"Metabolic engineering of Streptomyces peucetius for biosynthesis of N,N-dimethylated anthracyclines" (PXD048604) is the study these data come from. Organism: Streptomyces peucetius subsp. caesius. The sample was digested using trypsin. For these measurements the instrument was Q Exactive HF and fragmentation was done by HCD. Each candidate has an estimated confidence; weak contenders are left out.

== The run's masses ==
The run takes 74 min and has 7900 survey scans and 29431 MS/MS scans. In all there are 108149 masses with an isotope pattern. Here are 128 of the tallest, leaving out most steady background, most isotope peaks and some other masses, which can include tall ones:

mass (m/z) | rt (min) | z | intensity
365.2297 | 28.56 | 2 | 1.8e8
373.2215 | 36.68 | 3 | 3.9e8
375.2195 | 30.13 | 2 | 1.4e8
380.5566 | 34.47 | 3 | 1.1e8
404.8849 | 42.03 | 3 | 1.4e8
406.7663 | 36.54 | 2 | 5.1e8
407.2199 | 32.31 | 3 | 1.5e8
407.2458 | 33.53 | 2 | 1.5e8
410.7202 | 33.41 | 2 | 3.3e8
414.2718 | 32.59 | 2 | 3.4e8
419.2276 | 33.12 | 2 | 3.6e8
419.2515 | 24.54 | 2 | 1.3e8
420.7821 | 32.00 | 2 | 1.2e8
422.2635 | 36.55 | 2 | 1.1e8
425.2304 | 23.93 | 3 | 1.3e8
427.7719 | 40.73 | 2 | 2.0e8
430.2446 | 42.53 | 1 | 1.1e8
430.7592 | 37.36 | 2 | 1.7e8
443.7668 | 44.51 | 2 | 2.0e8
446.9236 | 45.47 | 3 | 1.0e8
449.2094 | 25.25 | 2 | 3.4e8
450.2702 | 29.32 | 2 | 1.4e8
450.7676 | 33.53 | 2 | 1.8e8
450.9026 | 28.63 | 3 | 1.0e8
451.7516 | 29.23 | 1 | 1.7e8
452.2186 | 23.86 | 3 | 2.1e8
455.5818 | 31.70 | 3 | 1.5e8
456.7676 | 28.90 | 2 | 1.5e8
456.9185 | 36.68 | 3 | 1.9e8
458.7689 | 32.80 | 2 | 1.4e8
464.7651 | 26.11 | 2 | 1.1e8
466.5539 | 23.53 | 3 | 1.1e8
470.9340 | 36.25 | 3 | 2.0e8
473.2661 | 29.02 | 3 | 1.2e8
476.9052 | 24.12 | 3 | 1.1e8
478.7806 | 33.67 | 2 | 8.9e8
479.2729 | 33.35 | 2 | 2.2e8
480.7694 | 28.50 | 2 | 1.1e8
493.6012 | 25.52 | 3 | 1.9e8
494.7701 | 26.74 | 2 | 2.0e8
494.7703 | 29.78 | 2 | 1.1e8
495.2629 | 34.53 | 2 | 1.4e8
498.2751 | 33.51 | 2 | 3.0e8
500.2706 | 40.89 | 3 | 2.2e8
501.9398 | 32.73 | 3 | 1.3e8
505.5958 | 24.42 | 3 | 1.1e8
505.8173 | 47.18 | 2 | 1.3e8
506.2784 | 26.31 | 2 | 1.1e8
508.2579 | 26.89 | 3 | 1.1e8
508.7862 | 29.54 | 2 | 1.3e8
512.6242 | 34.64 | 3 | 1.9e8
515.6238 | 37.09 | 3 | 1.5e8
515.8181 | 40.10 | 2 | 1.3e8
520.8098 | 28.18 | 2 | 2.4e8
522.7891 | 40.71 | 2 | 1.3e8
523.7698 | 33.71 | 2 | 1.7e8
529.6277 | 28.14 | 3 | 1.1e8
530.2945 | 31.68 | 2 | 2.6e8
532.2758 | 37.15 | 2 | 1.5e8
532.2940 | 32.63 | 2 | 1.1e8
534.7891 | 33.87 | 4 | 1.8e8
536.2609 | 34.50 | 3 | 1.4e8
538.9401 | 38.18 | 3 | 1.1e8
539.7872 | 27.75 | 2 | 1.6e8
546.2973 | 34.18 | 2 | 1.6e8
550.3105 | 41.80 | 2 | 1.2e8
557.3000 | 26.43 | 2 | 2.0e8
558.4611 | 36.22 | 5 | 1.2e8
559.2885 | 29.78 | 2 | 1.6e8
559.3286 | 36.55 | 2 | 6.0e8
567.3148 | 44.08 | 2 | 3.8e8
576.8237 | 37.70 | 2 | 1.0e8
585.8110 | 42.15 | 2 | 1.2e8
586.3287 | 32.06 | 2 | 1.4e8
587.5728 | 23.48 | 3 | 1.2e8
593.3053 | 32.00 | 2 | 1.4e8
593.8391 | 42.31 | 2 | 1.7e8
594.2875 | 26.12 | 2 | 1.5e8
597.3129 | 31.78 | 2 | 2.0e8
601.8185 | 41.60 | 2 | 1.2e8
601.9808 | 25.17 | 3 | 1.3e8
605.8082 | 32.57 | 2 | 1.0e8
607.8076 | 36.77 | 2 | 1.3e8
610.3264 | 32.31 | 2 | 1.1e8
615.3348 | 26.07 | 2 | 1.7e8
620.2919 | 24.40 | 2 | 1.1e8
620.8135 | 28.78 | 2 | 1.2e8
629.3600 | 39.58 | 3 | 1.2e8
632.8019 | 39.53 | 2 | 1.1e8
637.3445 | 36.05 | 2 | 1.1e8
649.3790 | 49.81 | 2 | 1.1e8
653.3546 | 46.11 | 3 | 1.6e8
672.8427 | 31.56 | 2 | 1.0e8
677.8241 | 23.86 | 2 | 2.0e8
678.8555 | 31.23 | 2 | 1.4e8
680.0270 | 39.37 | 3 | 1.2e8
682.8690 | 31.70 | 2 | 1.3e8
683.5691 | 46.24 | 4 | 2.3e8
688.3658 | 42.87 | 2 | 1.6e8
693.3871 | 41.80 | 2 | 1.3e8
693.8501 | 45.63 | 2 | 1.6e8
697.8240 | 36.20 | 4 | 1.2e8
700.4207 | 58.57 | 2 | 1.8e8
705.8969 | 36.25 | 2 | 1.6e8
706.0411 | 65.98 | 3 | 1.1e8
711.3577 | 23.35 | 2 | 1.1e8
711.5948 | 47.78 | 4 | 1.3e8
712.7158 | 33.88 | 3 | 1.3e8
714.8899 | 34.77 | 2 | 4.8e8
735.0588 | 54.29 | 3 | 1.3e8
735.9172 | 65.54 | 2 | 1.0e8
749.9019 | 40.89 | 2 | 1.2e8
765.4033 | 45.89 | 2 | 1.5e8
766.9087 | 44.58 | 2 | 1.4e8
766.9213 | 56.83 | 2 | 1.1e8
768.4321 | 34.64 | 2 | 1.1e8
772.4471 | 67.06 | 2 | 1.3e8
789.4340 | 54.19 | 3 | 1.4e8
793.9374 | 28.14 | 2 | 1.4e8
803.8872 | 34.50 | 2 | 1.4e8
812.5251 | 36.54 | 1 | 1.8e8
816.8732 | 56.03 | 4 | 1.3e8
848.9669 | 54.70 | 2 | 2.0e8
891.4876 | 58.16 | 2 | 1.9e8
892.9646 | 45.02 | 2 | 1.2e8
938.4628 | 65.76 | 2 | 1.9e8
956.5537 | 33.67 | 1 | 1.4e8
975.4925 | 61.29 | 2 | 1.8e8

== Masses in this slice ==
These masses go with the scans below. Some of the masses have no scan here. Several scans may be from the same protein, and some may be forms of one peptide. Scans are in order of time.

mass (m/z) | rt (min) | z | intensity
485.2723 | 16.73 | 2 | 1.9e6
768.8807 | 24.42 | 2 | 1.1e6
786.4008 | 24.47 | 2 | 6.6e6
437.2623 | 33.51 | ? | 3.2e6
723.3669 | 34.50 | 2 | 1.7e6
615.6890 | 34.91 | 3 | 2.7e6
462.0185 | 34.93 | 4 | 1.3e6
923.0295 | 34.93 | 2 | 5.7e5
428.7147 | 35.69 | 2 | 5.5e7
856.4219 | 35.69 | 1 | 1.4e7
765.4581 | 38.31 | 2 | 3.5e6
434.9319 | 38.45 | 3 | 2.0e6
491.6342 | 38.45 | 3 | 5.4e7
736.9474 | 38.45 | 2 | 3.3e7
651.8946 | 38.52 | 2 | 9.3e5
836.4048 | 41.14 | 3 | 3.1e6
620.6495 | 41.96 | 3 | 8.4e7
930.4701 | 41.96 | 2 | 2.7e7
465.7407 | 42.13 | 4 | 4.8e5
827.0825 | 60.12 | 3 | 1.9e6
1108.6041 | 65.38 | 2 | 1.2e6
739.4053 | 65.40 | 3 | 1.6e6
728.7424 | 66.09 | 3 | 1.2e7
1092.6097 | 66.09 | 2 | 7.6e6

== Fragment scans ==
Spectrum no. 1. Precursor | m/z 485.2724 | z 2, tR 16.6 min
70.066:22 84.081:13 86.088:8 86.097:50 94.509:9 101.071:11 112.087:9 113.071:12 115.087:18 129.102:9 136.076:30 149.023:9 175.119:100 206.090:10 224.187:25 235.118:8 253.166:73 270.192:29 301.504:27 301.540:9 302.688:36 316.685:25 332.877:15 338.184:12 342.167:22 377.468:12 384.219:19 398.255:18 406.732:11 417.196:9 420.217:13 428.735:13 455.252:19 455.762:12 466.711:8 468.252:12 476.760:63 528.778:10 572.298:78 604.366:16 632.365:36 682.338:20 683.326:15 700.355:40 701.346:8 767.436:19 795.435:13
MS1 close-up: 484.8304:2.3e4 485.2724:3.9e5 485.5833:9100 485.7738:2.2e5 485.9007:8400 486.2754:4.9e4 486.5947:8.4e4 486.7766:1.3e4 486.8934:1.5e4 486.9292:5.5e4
Ranking:
1. IRQPHYR: 0.99
Fragment assignments: 70.066 (imm(P)) | 86.097 (imm(L/I)) | 101.071 (imm(Q)) | 112.087 (imm(R-NH3)) | 136.076 (imm(Y)) | 175.119 (y1) | 235.118 (internal PH) | 253.166 (b2-NH3) | 270.192 (b2) | 316.685 (b5(2+)) | 338.184 (y2) | 342.167 (y5-NH3(2+)) | 398.255 (b3) | 420.217 (y6-NH3(2+)) | 428.735 (y6(2+)) | 476.760 (p-NH3(2+)) | 572.298 (y4) | 632.365 (b5) | 683.326 (y5-NH3) | 700.355 (y5) | 767.436 (a6) | 795.435 (b6)

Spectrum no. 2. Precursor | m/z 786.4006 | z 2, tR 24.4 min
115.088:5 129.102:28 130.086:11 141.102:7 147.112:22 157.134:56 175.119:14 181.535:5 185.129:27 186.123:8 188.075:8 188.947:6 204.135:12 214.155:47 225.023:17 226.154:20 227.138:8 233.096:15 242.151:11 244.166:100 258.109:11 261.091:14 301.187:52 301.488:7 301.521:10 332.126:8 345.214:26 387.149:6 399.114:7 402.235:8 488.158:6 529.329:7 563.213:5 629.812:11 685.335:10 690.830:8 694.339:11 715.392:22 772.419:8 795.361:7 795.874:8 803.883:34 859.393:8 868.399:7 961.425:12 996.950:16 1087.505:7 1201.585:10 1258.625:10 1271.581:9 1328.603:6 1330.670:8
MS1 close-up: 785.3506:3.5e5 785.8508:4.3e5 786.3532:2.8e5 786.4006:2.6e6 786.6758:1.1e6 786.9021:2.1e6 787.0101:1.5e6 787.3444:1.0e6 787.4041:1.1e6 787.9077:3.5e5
Ranking:
1. ALEGDDAK(+57.02)GEAITPK: 0.45
2. ALEGDDAKGE(+57.02)AITPK: 0.15
3. ALEGDD(+57.02)AKGEAITPK: 0.05
4. ALEGD(+57.02)DAKGEAITPK: 0.05
The site of the modification is ambiguous.
Fragment assignments under the best match: 129.102 (y1-H2O) | 130.086 (y1-NH3) | 147.112 (y1) | 157.134 (a2) | 185.129 (b2) | 226.154 (y2-H2O) | 227.138 (y2-NH3) | 244.166 (y2) | 258.109 (internal GEA) | 345.214 (y3) | 529.329 (y5) | 629.812 (y12(2+)) | 685.335 (y13-H2O(2+)) | 694.339 (y13(2+)) | 715.392 (y7) | 1201.585 (y11) | 1258.625 (y12)

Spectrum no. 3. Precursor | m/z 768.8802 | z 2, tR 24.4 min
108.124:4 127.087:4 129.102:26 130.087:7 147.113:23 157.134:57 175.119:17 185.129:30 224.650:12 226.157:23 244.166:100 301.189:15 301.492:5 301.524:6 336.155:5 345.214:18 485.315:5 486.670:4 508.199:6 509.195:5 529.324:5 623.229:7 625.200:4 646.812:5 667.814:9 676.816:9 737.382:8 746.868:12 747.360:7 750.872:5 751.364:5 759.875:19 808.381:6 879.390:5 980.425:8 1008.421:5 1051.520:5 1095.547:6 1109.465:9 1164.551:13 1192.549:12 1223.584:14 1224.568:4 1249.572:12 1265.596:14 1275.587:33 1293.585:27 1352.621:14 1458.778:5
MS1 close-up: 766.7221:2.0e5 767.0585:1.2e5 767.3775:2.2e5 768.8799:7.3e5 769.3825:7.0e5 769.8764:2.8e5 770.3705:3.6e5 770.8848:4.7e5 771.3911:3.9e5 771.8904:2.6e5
Ranking:
1. ALEGDDAKGEAITPK with a sodium ion in place of a proton (+21.982 Da); the site is not settled: 0.90
Fragment assignments: 129.102 (y1-H2O) | 130.087 (y1-NH3) | 147.113 (y1) | 157.134 (a2) | 185.129 (b2) | 226.157 (y2-H2O) | 244.166 (y2) | 336.155 (b3) | 345.214 (y3) | 508.199 (b5) | 623.229 (b6) | 667.814 (y13-H2O(2+)) | 676.816 (y13(2+)) | 759.875 (p-H2O(2+)) | 879.390 (b9) | 980.425 (a10) | 1008.421 (b10) | 1164.551 (a12) | 1192.549 (b12) | 1265.596 (a13) | 1275.587 (b13-H2O) | 1293.585 (b13) | 1352.621 (y13)

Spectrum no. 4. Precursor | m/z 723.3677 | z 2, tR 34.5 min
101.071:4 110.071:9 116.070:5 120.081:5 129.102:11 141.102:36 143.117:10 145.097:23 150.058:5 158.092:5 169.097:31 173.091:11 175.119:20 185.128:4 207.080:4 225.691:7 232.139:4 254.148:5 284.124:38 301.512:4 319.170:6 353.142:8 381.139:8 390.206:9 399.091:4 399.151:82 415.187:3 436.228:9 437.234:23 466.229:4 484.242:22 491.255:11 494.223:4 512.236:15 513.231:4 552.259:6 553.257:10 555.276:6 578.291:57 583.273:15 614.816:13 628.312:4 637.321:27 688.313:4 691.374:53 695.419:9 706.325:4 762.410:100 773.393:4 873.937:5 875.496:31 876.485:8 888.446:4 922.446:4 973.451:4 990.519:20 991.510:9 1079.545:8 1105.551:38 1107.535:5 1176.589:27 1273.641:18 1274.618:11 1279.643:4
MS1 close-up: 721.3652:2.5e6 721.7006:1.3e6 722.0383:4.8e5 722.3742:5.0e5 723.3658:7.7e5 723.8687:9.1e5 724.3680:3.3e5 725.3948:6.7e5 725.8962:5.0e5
Ranking:
1. TAPADDIALSTASGR: 0.99
Fragment assignments: 141.102 (internal AP-CO) | 145.097 (a2) | 158.092 (y1-NH3) | 169.097 (internal AP) | 173.091 (b2) | 175.119 (y1) | 185.128 (internal IA) | 232.139 (y2) | 284.124 (internal PAD) | 319.170 (y3) | 390.206 (y4) | 399.151 (internal PADD) | 491.255 (y5) | 512.236 (internal PADDI) | 578.291 (y6) | 583.273 (internal PADDIA) | 628.312 (y13-H2O(2+)) | 637.321 (y13(2+)) | 691.374 (y7) | 762.410 (y8) | 875.496 (y9) | 990.519 (y10) | 1105.551 (y11) | 1176.589 (y12) | 1273.641 (y13)

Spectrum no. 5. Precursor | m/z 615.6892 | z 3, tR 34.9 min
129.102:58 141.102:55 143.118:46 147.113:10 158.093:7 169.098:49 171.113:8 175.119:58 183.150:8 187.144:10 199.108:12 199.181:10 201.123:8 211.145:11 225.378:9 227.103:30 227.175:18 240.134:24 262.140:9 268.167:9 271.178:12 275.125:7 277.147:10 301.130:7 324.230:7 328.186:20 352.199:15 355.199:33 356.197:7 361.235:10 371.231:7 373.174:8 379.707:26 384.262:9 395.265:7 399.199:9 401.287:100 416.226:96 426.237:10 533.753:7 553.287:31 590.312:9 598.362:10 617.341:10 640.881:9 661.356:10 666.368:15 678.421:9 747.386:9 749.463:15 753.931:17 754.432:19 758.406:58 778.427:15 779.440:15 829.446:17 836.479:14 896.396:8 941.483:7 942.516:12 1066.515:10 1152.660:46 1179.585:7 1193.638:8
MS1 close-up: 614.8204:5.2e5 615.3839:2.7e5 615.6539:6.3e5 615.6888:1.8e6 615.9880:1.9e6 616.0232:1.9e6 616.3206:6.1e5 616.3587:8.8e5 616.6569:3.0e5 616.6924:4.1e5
Ranking:
1. GLPAPEKPLLAPAAKEDK: 0.99
Fragment assignments: 129.102 (y1-H2O) | 143.118 (a2) | 147.113 (y1) | 171.113 (b2) | 240.134 (internal APA) | 262.140 (y2) | 268.167 (b3) | 271.178 (internal AAK) | 324.230 (internal PLL) | 355.199 (internal PEK) | 373.174 (y3-H2O) | 379.707 (y7(2+)) | 395.265 (internal PLLA) | 426.237 (internal APEK) | 590.312 (y5) | 640.881 (y12(2+)) | 661.356 (y6) | 678.421 (internal PEKPLL) | 753.931 (y14(2+)) | 754.432 (y14(2+) isotope) | 758.406 (y7) | 829.446 (y8) | 942.516 (y9) | 1152.660 (y11)
Likely co-fragmented peptide: TLHHYDEIGLLHPSGR (3+), giving 175.119 (y1) | 352.199 (b3) | 416.226 (y4) | 553.287 (y5) | 666.368 (y6) | 836.479 (y8) | 896.396 (b7) | 1179.585 (b10)

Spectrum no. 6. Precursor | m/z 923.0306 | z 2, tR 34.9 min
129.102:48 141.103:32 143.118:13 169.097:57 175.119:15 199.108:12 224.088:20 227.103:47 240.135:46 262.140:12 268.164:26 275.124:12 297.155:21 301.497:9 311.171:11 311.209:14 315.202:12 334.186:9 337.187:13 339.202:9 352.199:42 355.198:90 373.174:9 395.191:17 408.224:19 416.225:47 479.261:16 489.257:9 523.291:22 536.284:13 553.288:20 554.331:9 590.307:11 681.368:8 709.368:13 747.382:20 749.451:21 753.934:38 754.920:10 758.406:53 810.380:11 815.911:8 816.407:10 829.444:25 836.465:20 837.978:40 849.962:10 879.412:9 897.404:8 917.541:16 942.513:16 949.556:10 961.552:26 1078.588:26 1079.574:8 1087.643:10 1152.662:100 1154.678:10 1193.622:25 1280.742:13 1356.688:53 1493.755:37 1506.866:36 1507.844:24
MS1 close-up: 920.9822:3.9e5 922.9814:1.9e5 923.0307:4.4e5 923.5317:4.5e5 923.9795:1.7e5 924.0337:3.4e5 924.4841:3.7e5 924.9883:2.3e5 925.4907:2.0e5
The same neutral mass as scan 5, in a different charge state and at about the same time. Shared peaks include that scan's b3, y2, y5, y7, y8, y9, y11 and y14(2+).
Ranking:
1. GLPAPEKPLLAPAAKEDK: 0.99
Fragment assignments: 129.102 (y1-H2O) | 143.118 (a2) | 240.135 (internal APA) | 262.140 (y2) | 268.164 (b3) | 311.171 (internal APAA) | 311.209 (a4) | 337.187 (internal PEK-H2O) | 339.202 (b4) | 355.198 (internal PEK) | 373.174 (y3-H2O) | 395.191 (internal PAPE) | 523.291 (internal PAPEK) | 590.307 (y5) | 753.934 (y14(2+)) | 758.406 (y7) | 829.444 (y8) | 837.978 (y16(2+)) | 849.962 (b17(2+)) | 942.513 (y9) | 1087.643 (b11) | 1152.662 (y11) | 1280.742 (y12) | 1506.866 (y14)
Likely co-fragmented peptide: TLHHYDEIGLLHPSGR (2+), giving 175.119 (y1) | 352.199 (b3) | 416.225 (y4) | 489.257 (b4) | 553.288 (y5) | 949.556 (y9) | 1193.622 (y11) | 1356.688 (y12) | 1493.755 (y13)

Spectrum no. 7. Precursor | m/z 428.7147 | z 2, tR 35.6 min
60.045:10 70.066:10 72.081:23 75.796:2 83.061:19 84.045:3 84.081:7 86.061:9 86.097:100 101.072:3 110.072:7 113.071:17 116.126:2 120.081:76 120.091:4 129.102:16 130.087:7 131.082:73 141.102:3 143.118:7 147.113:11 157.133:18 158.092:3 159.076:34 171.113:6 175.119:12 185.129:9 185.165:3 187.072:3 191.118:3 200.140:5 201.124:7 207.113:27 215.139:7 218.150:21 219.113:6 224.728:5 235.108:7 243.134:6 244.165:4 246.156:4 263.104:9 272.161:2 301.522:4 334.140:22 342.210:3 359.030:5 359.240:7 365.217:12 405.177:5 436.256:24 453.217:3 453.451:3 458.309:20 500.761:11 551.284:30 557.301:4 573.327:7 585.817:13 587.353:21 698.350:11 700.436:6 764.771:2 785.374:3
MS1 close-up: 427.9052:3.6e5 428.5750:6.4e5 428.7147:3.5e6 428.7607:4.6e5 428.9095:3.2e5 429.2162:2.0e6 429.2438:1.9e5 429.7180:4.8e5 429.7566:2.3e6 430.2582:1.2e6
Ranking:
1. ASFDAFAK: 0.99
Fragment assignments: 60.045 (imm(S)) | 84.081 (imm(K-NH3)) | 120.081 (imm(F)) | 129.102 (y1-H2O) | 130.087 (y1-NH3) | 131.082 (a2) | 147.113 (y1) | 159.076 (b2) | 200.140 (y2-H2O) | 201.124 (y2-NH3) | 218.150 (y2) | 334.140 (internal FDA) | 365.217 (y3) | 405.177 (internal DAFA) | 436.256 (y4) | 551.284 (y5) | 698.350 (y6)

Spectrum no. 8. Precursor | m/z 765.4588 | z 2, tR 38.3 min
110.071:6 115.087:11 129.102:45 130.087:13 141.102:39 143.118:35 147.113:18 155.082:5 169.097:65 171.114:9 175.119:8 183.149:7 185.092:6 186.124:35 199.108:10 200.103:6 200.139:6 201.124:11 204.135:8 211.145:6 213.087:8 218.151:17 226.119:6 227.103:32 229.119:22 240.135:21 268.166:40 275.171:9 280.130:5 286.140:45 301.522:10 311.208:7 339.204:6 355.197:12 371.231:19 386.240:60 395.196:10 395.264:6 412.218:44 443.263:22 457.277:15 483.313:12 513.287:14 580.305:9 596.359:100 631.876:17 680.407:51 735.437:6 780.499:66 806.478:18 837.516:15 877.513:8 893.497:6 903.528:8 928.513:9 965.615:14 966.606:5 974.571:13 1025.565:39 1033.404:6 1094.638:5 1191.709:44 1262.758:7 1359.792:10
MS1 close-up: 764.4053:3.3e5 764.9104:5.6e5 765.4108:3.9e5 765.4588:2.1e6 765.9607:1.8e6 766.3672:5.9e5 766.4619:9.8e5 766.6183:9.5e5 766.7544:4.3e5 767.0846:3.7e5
Relative to scan 5, the neutral mass is about 315.14 Da lighter. Shared peaks include scan 5's b2, b3 and y1. Shifted by that mass, divided by the ion's charge: that scan's y12(2+) to 483.313 (y9(2+) here), y14(2+) to 596.359 (y11(2+) here).
Ranking:
1. GLPAPEK(+57.02)PLLAPAAK: 0.70
Fragment assignments: 129.102 (y1-H2O) | 130.087 (y1-NH3) | 141.102 (internal PA-CO) | 143.118 (a2) | 147.113 (y1) | 169.097 (internal PA) | 171.114 (b2) | 183.149 (internal LP-CO) | 199.108 (internal PE-CO) | 200.139 (y2-H2O) | 201.124 (y2-NH3) | 211.145 (internal LP) | 218.151 (y2) | 227.103 (internal PE) | 240.135 (internal APA) | 268.166 (b3) | 311.208 (a4) | 339.204 (b4) | 386.240 (y4) | 395.196 (internal PAPE) | 395.264 (internal PLLA) | 412.218 (internal PEK(+57.02)) | 457.277 (y5) | 483.313 (y9(2+)) | 580.305 (internal PAPEK(+57.02)) | 596.359 (y11(2+)) | 631.876 (y12(2+)) | 680.407 (y13(2+)) | 735.437 (internal PEK(+57.02)PLL) | 780.499 (y8) | 965.615 (y9) | 1191.709 (y11) | 1262.758 (y12) | 1359.792 (y13)

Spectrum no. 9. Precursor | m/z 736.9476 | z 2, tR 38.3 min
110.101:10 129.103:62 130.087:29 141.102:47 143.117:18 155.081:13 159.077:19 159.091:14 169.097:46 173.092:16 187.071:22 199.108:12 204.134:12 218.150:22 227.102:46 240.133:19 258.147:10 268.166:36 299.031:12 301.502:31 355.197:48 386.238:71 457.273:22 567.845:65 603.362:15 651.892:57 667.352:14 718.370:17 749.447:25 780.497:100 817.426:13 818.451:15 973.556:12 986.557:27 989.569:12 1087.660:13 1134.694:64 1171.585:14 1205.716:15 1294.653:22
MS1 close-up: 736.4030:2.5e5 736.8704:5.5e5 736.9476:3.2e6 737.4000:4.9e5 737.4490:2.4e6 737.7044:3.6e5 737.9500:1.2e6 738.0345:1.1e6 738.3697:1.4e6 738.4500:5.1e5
Compared with scan 5, this peptide measures about 372.17 Da lighter. Recurring here: scan 5's b3. Shifted by that mass, divided by the ion's charge: scan 5's y5 to 218.150 (y2 here), y7 to 386.238 (y4 here), y8 to 457.273 (y5 here), y11 to 780.497 (y8 here), y14(2+) to 567.845 (y11(2+) here).
Ranking:
1. GLPAPEKPLLAPAAK: 0.99
Fragment assignments: 129.103 (y1-H2O) | 130.087 (y1-NH3) | 141.102 (internal PA-CO) | 143.117 (a2) | 169.097 (internal PA) | 199.108 (internal PE-CO) | 218.150 (y2) | 227.102 (internal PE) | 240.133 (internal APA) | 258.147 (internal EK) | 268.166 (b3) | 355.197 (internal PEK) | 386.238 (y4) | 457.273 (y5) | 567.845 (y11(2+)) | 603.362 (y12(2+)) | 651.892 (y13(2+)) | 780.497 (y8) | 1087.660 (b11) | 1134.694 (y11) | 1205.716 (y12)

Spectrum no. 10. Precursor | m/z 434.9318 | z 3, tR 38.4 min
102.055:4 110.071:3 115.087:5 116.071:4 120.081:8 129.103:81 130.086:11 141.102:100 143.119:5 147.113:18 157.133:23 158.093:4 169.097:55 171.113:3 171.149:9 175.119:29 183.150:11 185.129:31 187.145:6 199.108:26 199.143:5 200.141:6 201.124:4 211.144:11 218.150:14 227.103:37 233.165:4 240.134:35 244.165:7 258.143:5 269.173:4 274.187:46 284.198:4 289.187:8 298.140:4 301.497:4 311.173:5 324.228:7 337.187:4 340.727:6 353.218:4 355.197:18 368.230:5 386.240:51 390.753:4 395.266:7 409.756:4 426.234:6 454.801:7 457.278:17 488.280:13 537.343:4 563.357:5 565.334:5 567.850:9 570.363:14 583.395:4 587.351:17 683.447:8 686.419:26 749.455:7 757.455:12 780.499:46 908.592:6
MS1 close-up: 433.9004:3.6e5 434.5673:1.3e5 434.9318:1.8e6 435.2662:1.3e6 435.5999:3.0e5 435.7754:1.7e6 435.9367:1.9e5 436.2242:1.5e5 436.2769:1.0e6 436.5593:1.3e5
Against scan 9, the neutral mass is about 170.11 Da lighter. The two peak together, so the shorter may have broken off the longer in the ion source. The peaks in common include scan 9's y2, y4, y5, y8 and y11(2+).
Ranking:
1. PAPEKPLLAPAAK: 0.99
Fragment assignments: 102.055 (imm(E)) | 129.103 (y1-H2O) | 130.086 (y1-NH3) | 141.102 (a2) | 147.113 (y1) | 169.097 (b2) | 200.141 (y2-H2O) | 201.124 (y2-NH3) | 218.150 (y2) | 240.134 (internal APA) | 289.187 (y3) | 298.140 (internal APE) | 311.173 (internal APAA) | 324.228 (internal PLL) | 337.187 (internal PEK-H2O) | 353.218 (internal LAPA) | 355.197 (internal PEK) | 368.230 (y4-H2O) | 386.240 (y4) | 390.753 (y8(2+)) | 395.266 (internal PLLA) | 426.234 (internal APEK) | 454.801 (y9(2+)) | 457.278 (y5) | 563.357 (internal PLLAPA) | 565.334 (internal PEKPL) | 567.850 (y11(2+)) | 570.363 (y6) | 683.447 (y7) | 780.499 (y8) | 908.592 (y9)

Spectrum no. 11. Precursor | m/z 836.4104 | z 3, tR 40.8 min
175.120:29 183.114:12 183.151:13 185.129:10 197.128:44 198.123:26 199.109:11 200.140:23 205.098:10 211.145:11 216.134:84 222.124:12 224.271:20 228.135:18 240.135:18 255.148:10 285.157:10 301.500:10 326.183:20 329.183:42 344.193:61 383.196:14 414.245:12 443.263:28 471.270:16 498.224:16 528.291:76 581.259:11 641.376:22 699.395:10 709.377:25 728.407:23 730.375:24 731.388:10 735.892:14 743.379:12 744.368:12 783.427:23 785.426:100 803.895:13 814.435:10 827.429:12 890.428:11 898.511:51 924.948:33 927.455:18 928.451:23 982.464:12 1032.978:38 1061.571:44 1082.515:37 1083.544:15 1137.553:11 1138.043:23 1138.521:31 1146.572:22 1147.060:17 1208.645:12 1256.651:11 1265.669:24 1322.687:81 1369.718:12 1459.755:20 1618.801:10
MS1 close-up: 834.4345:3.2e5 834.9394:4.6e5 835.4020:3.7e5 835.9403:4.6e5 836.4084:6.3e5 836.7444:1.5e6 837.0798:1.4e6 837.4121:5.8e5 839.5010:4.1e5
Ranking:
1. SKQVTDAC(+57.02)GTHGGFYLGSIGGPAAR: 0.99
Fragment assignments: 175.120 (y1) | 198.123 (b2-H2O) | 199.109 (b2-NH3) | 200.140 (internal QV-CO) | 205.098 (internal GF) | 216.134 (b2) | 228.135 (internal QV) | 240.135 (internal PAA) | 326.183 (b3-H2O) | 329.183 (internal QVT) | 344.193 (b3) | 414.245 (y4) | 443.263 (b4) | 471.270 (y5) | 528.291 (y6) | 641.376 (y7) | 728.407 (y8) | 730.375 (b7) | 785.426 (y9) | 898.511 (y10) | 924.948 (y19(2+)) | 982.464 (y20(2+)) | 1032.978 (y21(2+)) | 1061.571 (y11) | 1082.515 (y22(2+)) | 1137.553 (y23-H2O(2+)) | 1138.043 (y23-NH3(2+)) | 1208.645 (y12) | 1265.669 (y13) | 1322.687 (y14) | 1459.755 (y15)

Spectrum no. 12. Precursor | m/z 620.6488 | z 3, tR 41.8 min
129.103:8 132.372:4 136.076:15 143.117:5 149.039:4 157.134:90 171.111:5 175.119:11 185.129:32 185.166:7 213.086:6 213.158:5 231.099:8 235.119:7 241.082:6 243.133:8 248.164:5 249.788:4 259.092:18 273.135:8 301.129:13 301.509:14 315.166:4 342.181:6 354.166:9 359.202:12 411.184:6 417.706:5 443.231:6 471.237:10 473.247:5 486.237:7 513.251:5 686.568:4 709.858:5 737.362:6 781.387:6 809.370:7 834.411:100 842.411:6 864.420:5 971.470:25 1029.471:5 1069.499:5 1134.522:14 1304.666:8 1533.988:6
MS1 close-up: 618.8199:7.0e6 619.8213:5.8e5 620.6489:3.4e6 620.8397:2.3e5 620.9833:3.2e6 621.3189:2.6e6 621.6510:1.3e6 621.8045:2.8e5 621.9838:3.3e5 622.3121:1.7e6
Ranking:
1. AIEEIGLYHPTYNPSR: 0.99
Fragment assignments: 136.076 (imm(Y)) | 143.117 (internal IG-CO) | 157.134 (a2) | 171.111 (internal IG) | 175.119 (y1) | 185.129 (b2) | 231.099 (internal EE-CO) | 235.119 (internal HP) | 241.082 (internal EE-H2O) | 243.133 (internal IE) | 259.092 (internal EE) | 273.135 (internal YH-CO) | 301.129 (internal YH) | 342.181 (y3-NH3) | 359.202 (y3) | 417.706 (y7(2+)) | 471.237 (internal GLYH) | 473.247 (y4) | 486.237 (y8(2+)) | 737.362 (y6) | 834.411 (y7) | 971.470 (y8) | 1134.522 (y9)

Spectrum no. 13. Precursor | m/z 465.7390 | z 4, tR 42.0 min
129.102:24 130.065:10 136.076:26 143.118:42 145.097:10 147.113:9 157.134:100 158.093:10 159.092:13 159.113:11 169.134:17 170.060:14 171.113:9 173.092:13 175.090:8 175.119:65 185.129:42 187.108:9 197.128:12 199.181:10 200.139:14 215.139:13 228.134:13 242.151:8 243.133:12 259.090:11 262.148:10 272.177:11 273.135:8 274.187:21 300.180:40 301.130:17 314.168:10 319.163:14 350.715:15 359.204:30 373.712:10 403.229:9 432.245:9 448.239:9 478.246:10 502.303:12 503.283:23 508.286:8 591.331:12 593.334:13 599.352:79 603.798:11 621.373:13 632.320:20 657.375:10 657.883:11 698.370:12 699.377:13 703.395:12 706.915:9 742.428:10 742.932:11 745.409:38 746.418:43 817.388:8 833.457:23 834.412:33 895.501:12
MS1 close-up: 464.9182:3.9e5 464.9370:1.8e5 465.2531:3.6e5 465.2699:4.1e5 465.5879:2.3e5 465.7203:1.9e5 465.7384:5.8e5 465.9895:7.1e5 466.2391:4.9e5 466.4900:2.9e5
Same neutral mass as scan 12, in a different charge state and at about the same time. Recurring here: that scan's b2, y1, y3 and y7.
Ranking:
1. AIEEIGLYHPTYNPSR: 0.90
Fragment assignments: 136.076 (imm(Y)) | 157.134 (a2) | 158.093 (y1-NH3) | 175.119 (y1) | 185.129 (b2) | 262.148 (y2) | 314.168 (b3) | 359.204 (y3) | 817.388 (y7-NH3) | 834.412 (y7)
Likely co-fragmented peptide: ALLEALGDK (2+), giving 147.113 (y1) | 319.163 (y3) | 432.245 (y4) | 503.283 (y5) | 632.320 (y6) | 745.409 (y7)

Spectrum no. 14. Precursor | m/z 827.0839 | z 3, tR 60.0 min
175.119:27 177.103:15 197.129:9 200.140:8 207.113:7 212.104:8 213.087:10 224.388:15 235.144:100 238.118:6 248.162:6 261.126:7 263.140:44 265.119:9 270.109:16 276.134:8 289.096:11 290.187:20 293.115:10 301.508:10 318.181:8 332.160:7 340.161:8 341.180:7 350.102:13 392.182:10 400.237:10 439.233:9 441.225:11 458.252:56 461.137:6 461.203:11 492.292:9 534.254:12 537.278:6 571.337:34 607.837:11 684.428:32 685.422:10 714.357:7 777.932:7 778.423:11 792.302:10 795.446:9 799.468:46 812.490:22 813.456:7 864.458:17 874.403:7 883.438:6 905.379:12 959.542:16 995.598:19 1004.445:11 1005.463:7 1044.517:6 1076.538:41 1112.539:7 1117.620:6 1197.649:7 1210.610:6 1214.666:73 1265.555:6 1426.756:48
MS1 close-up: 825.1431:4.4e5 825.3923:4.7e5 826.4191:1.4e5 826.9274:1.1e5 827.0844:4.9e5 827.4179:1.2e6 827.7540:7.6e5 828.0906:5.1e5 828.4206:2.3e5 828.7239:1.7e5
Ranking:
1. VYESDM(+15.99)IAKPDPGTFQILPWR: 0.99
Fragment assignments: 175.119 (y1) | 200.140 (internal AK) | 213.087 (internal PD) | 235.144 (a2) | 261.126 (internal M(+15.99)I) | 263.140 (b2) | 265.119 (internal YE-CO) | 270.109 (internal DPG) | 276.134 (internal FQ) | 293.115 (internal YE) | 341.180 (internal KPD) | 350.102 (internal SDM(+15.99)) | 392.182 (b3) | 441.225 (y3-NH3) | 458.252 (y3) | 461.203 (b4-H2O) | 571.337 (y4) | 607.837 (y10(2+)) | 684.428 (y5) | 777.932 (y13(2+)) | 795.446 (y6-NH3) | 812.490 (y6) | 813.456 (y14(2+)) | 959.542 (y7) | 1044.517 (y18(2+)) | 1117.620 (y9) | 1197.649 (y10-NH3) | 1214.666 (y10) | 1265.555 (b11) | 1426.756 (y12)

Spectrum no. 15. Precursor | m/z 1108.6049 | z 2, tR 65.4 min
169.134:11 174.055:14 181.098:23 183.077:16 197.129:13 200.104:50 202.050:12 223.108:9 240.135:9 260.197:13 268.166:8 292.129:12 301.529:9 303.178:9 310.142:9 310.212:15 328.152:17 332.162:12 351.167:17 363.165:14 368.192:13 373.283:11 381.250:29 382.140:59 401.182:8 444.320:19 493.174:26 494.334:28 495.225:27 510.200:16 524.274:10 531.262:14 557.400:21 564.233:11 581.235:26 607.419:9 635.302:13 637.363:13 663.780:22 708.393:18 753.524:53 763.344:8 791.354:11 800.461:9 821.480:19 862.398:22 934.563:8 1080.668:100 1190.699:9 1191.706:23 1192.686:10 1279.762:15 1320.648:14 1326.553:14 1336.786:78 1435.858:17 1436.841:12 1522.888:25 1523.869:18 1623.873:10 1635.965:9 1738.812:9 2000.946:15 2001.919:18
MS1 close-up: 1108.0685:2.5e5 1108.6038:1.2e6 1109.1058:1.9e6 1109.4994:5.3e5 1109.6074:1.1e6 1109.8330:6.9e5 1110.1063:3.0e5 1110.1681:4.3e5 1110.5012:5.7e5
Ranking:
1. AQYW(+31.99)LSVGAQPTEPVLAILK: 0.90
Fragment assignments: 169.134 (internal PV-CO) | 183.077 (b2-NH3) | 197.129 (internal PV) | 200.104 (b2) | 260.197 (y2) | 292.129 (internal QY) | 310.142 (internal PTE-H2O) | 310.212 (internal PVL) | 328.152 (internal PTE) | 332.162 (internal W(+31.99)L) | 363.165 (b3) | 373.283 (y3) | 381.250 (internal PVLA) | 382.140 (internal YW(+31.99)) | 444.320 (y4) | 494.334 (internal PVLAI) | 495.225 (internal YW(+31.99)L) | 510.200 (internal QYW(+31.99)) | 524.274 (internal PTEPV) | 557.400 (y5) | 581.235 (b4) | 607.419 (internal PVLAIL) | 753.524 (y7) | 763.344 (b6-H2O) | 1080.668 (y10) | 1191.706 (y11-NH3) | 1279.762 (y12) | 1336.786 (y13) | 1435.858 (y14) | 1522.888 (y15) | 1635.965 (y16)

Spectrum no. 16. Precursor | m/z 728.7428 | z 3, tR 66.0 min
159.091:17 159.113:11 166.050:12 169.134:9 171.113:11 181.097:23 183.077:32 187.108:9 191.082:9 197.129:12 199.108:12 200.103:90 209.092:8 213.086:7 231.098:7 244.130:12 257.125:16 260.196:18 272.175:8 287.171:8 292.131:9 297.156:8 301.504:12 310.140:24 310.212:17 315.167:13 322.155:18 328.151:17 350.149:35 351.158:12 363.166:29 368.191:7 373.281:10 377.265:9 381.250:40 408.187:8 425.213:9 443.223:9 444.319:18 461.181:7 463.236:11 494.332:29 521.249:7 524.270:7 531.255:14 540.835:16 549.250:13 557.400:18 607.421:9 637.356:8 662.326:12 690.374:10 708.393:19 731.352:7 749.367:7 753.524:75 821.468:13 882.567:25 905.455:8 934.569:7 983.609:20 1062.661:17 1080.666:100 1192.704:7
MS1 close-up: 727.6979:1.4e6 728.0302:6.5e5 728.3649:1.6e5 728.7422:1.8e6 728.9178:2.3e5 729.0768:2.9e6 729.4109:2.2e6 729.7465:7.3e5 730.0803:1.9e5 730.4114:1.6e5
Against scan 15, this peptide measures about 31.99 Da lighter. Shared peaks include scan 15's b2, b3, y2, y3, y4, y5, y7 and y10. Moved by the same mass: that scan's b4 to 549.250.
Ranking:
1. AQYWLSVGAQPTEPVLAILK: 0.99
Fragment assignments: 159.091 (imm(W)) | 159.113 (internal SV-CO) | 169.134 (internal PV-CO) | 171.113 (internal PT-CO) | 181.097 (internal PT-H2O) | 183.077 (b2-NH3) | 187.108 (internal SV) | 197.129 (internal PV) | 199.108 (internal PT) | 200.103 (b2) | 213.086 (internal TE-H2O) | 231.098 (internal TE) | 244.130 (internal SVG) | 257.125 (internal GAQ) | 260.196 (y2) | 292.131 (internal QY) | 297.156 (internal AQP) | 310.140 (internal PTE-H2O) | 310.212 (internal PVL) | 315.167 (internal SVGA) | 322.155 (internal YW-CO) | 328.151 (internal PTE) | 350.149 (internal YW) | 363.166 (b3) | 373.281 (y3) | 377.265 (y7(2+)) | 381.250 (internal PVLA) | 444.319 (y4) | 463.236 (internal YWL) | 494.332 (internal PVLAI) | 521.249 (a4) | 524.270 (internal PTEPV) | 540.835 (y10(2+)) | 549.250 (b4) | 557.400 (y5) | 607.421 (internal PVLAIL) | 637.356 (internal PTEPVL) | 662.326 (b5) | 731.352 (b6-H2O) | 749.367 (b6) | 753.524 (y7) | 882.567 (y8) | 905.455 (b8) | 983.609 (y9) | 1062.661 (y10-H2O) | 1080.666 (y10)

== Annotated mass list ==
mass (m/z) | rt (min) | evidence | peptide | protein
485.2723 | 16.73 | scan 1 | IRQPHYR | rpsP
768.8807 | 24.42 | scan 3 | ALEGDDAKGEAITPK + a sodium ion in place of a proton (+21.982 Da) (site open) | rpsP
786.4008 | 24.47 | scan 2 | ALEGDDAK(+57.02)GEAITPK (only a guess) | rpsP, if the peptide is right
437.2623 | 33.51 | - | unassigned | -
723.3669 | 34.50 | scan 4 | TAPADDIALSTASGR | -
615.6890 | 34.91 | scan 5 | GLPAPEKPLLAPAAKEDK | rpsP
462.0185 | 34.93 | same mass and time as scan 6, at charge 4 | GLPAPEKPLLAPAAKEDK | rpsP
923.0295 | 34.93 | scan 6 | GLPAPEKPLLAPAAKEDK | rpsP
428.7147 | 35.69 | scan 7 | ASFDAFAK | rpsP
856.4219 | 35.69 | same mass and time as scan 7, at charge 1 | ASFDAFAK | rpsP
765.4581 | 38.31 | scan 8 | GLPAPEK(+57.02)PLLAPAAK (uncertain) | rpsP, if the peptide is right
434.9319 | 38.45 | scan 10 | PAPEKPLLAPAAK | rpsP
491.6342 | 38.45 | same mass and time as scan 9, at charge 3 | GLPAPEKPLLAPAAK | rpsP
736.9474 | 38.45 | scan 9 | GLPAPEKPLLAPAAK | rpsP
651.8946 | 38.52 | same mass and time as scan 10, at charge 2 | PAPEKPLLAPAAK | rpsP
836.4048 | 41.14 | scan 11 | SKQVTDAC(+57.02)GTHGGFYLGSIGGPAAR | -
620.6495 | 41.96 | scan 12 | AIEEIGLYHPTYNPSR | rpsP
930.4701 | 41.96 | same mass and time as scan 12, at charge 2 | AIEEIGLYHPTYNPSR | rpsP
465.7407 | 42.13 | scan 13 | AIEEIGLYHPTYNPSR | rpsP
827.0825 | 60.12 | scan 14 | VYESDM(+15.99)IAKPDPGTFQILPWR | -
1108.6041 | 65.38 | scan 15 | AQYW(+31.99)LSVGAQPTEPVLAILK | rpsP
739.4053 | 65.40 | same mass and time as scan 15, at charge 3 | AQYW(+31.99)LSVGAQPTEPVLAILK | rpsP
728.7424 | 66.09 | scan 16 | AQYWLSVGAQPTEPVLAILK | rpsP
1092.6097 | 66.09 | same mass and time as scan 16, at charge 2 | AQYWLSVGAQPTEPVLAILK | rpsP

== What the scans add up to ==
- Scans 1, 3, 5, 6, 7, 9, 10, 12, 13, 15 and 16: 8 peptides of Small ribosomal subunit protein bS16 (rpsP, A0ABY6ICD4). These scans cover residues 13-19, 33-48, 56-75, 85-102 and 104-126 of its 149 residues. Scans 2 and 8 may belong here too.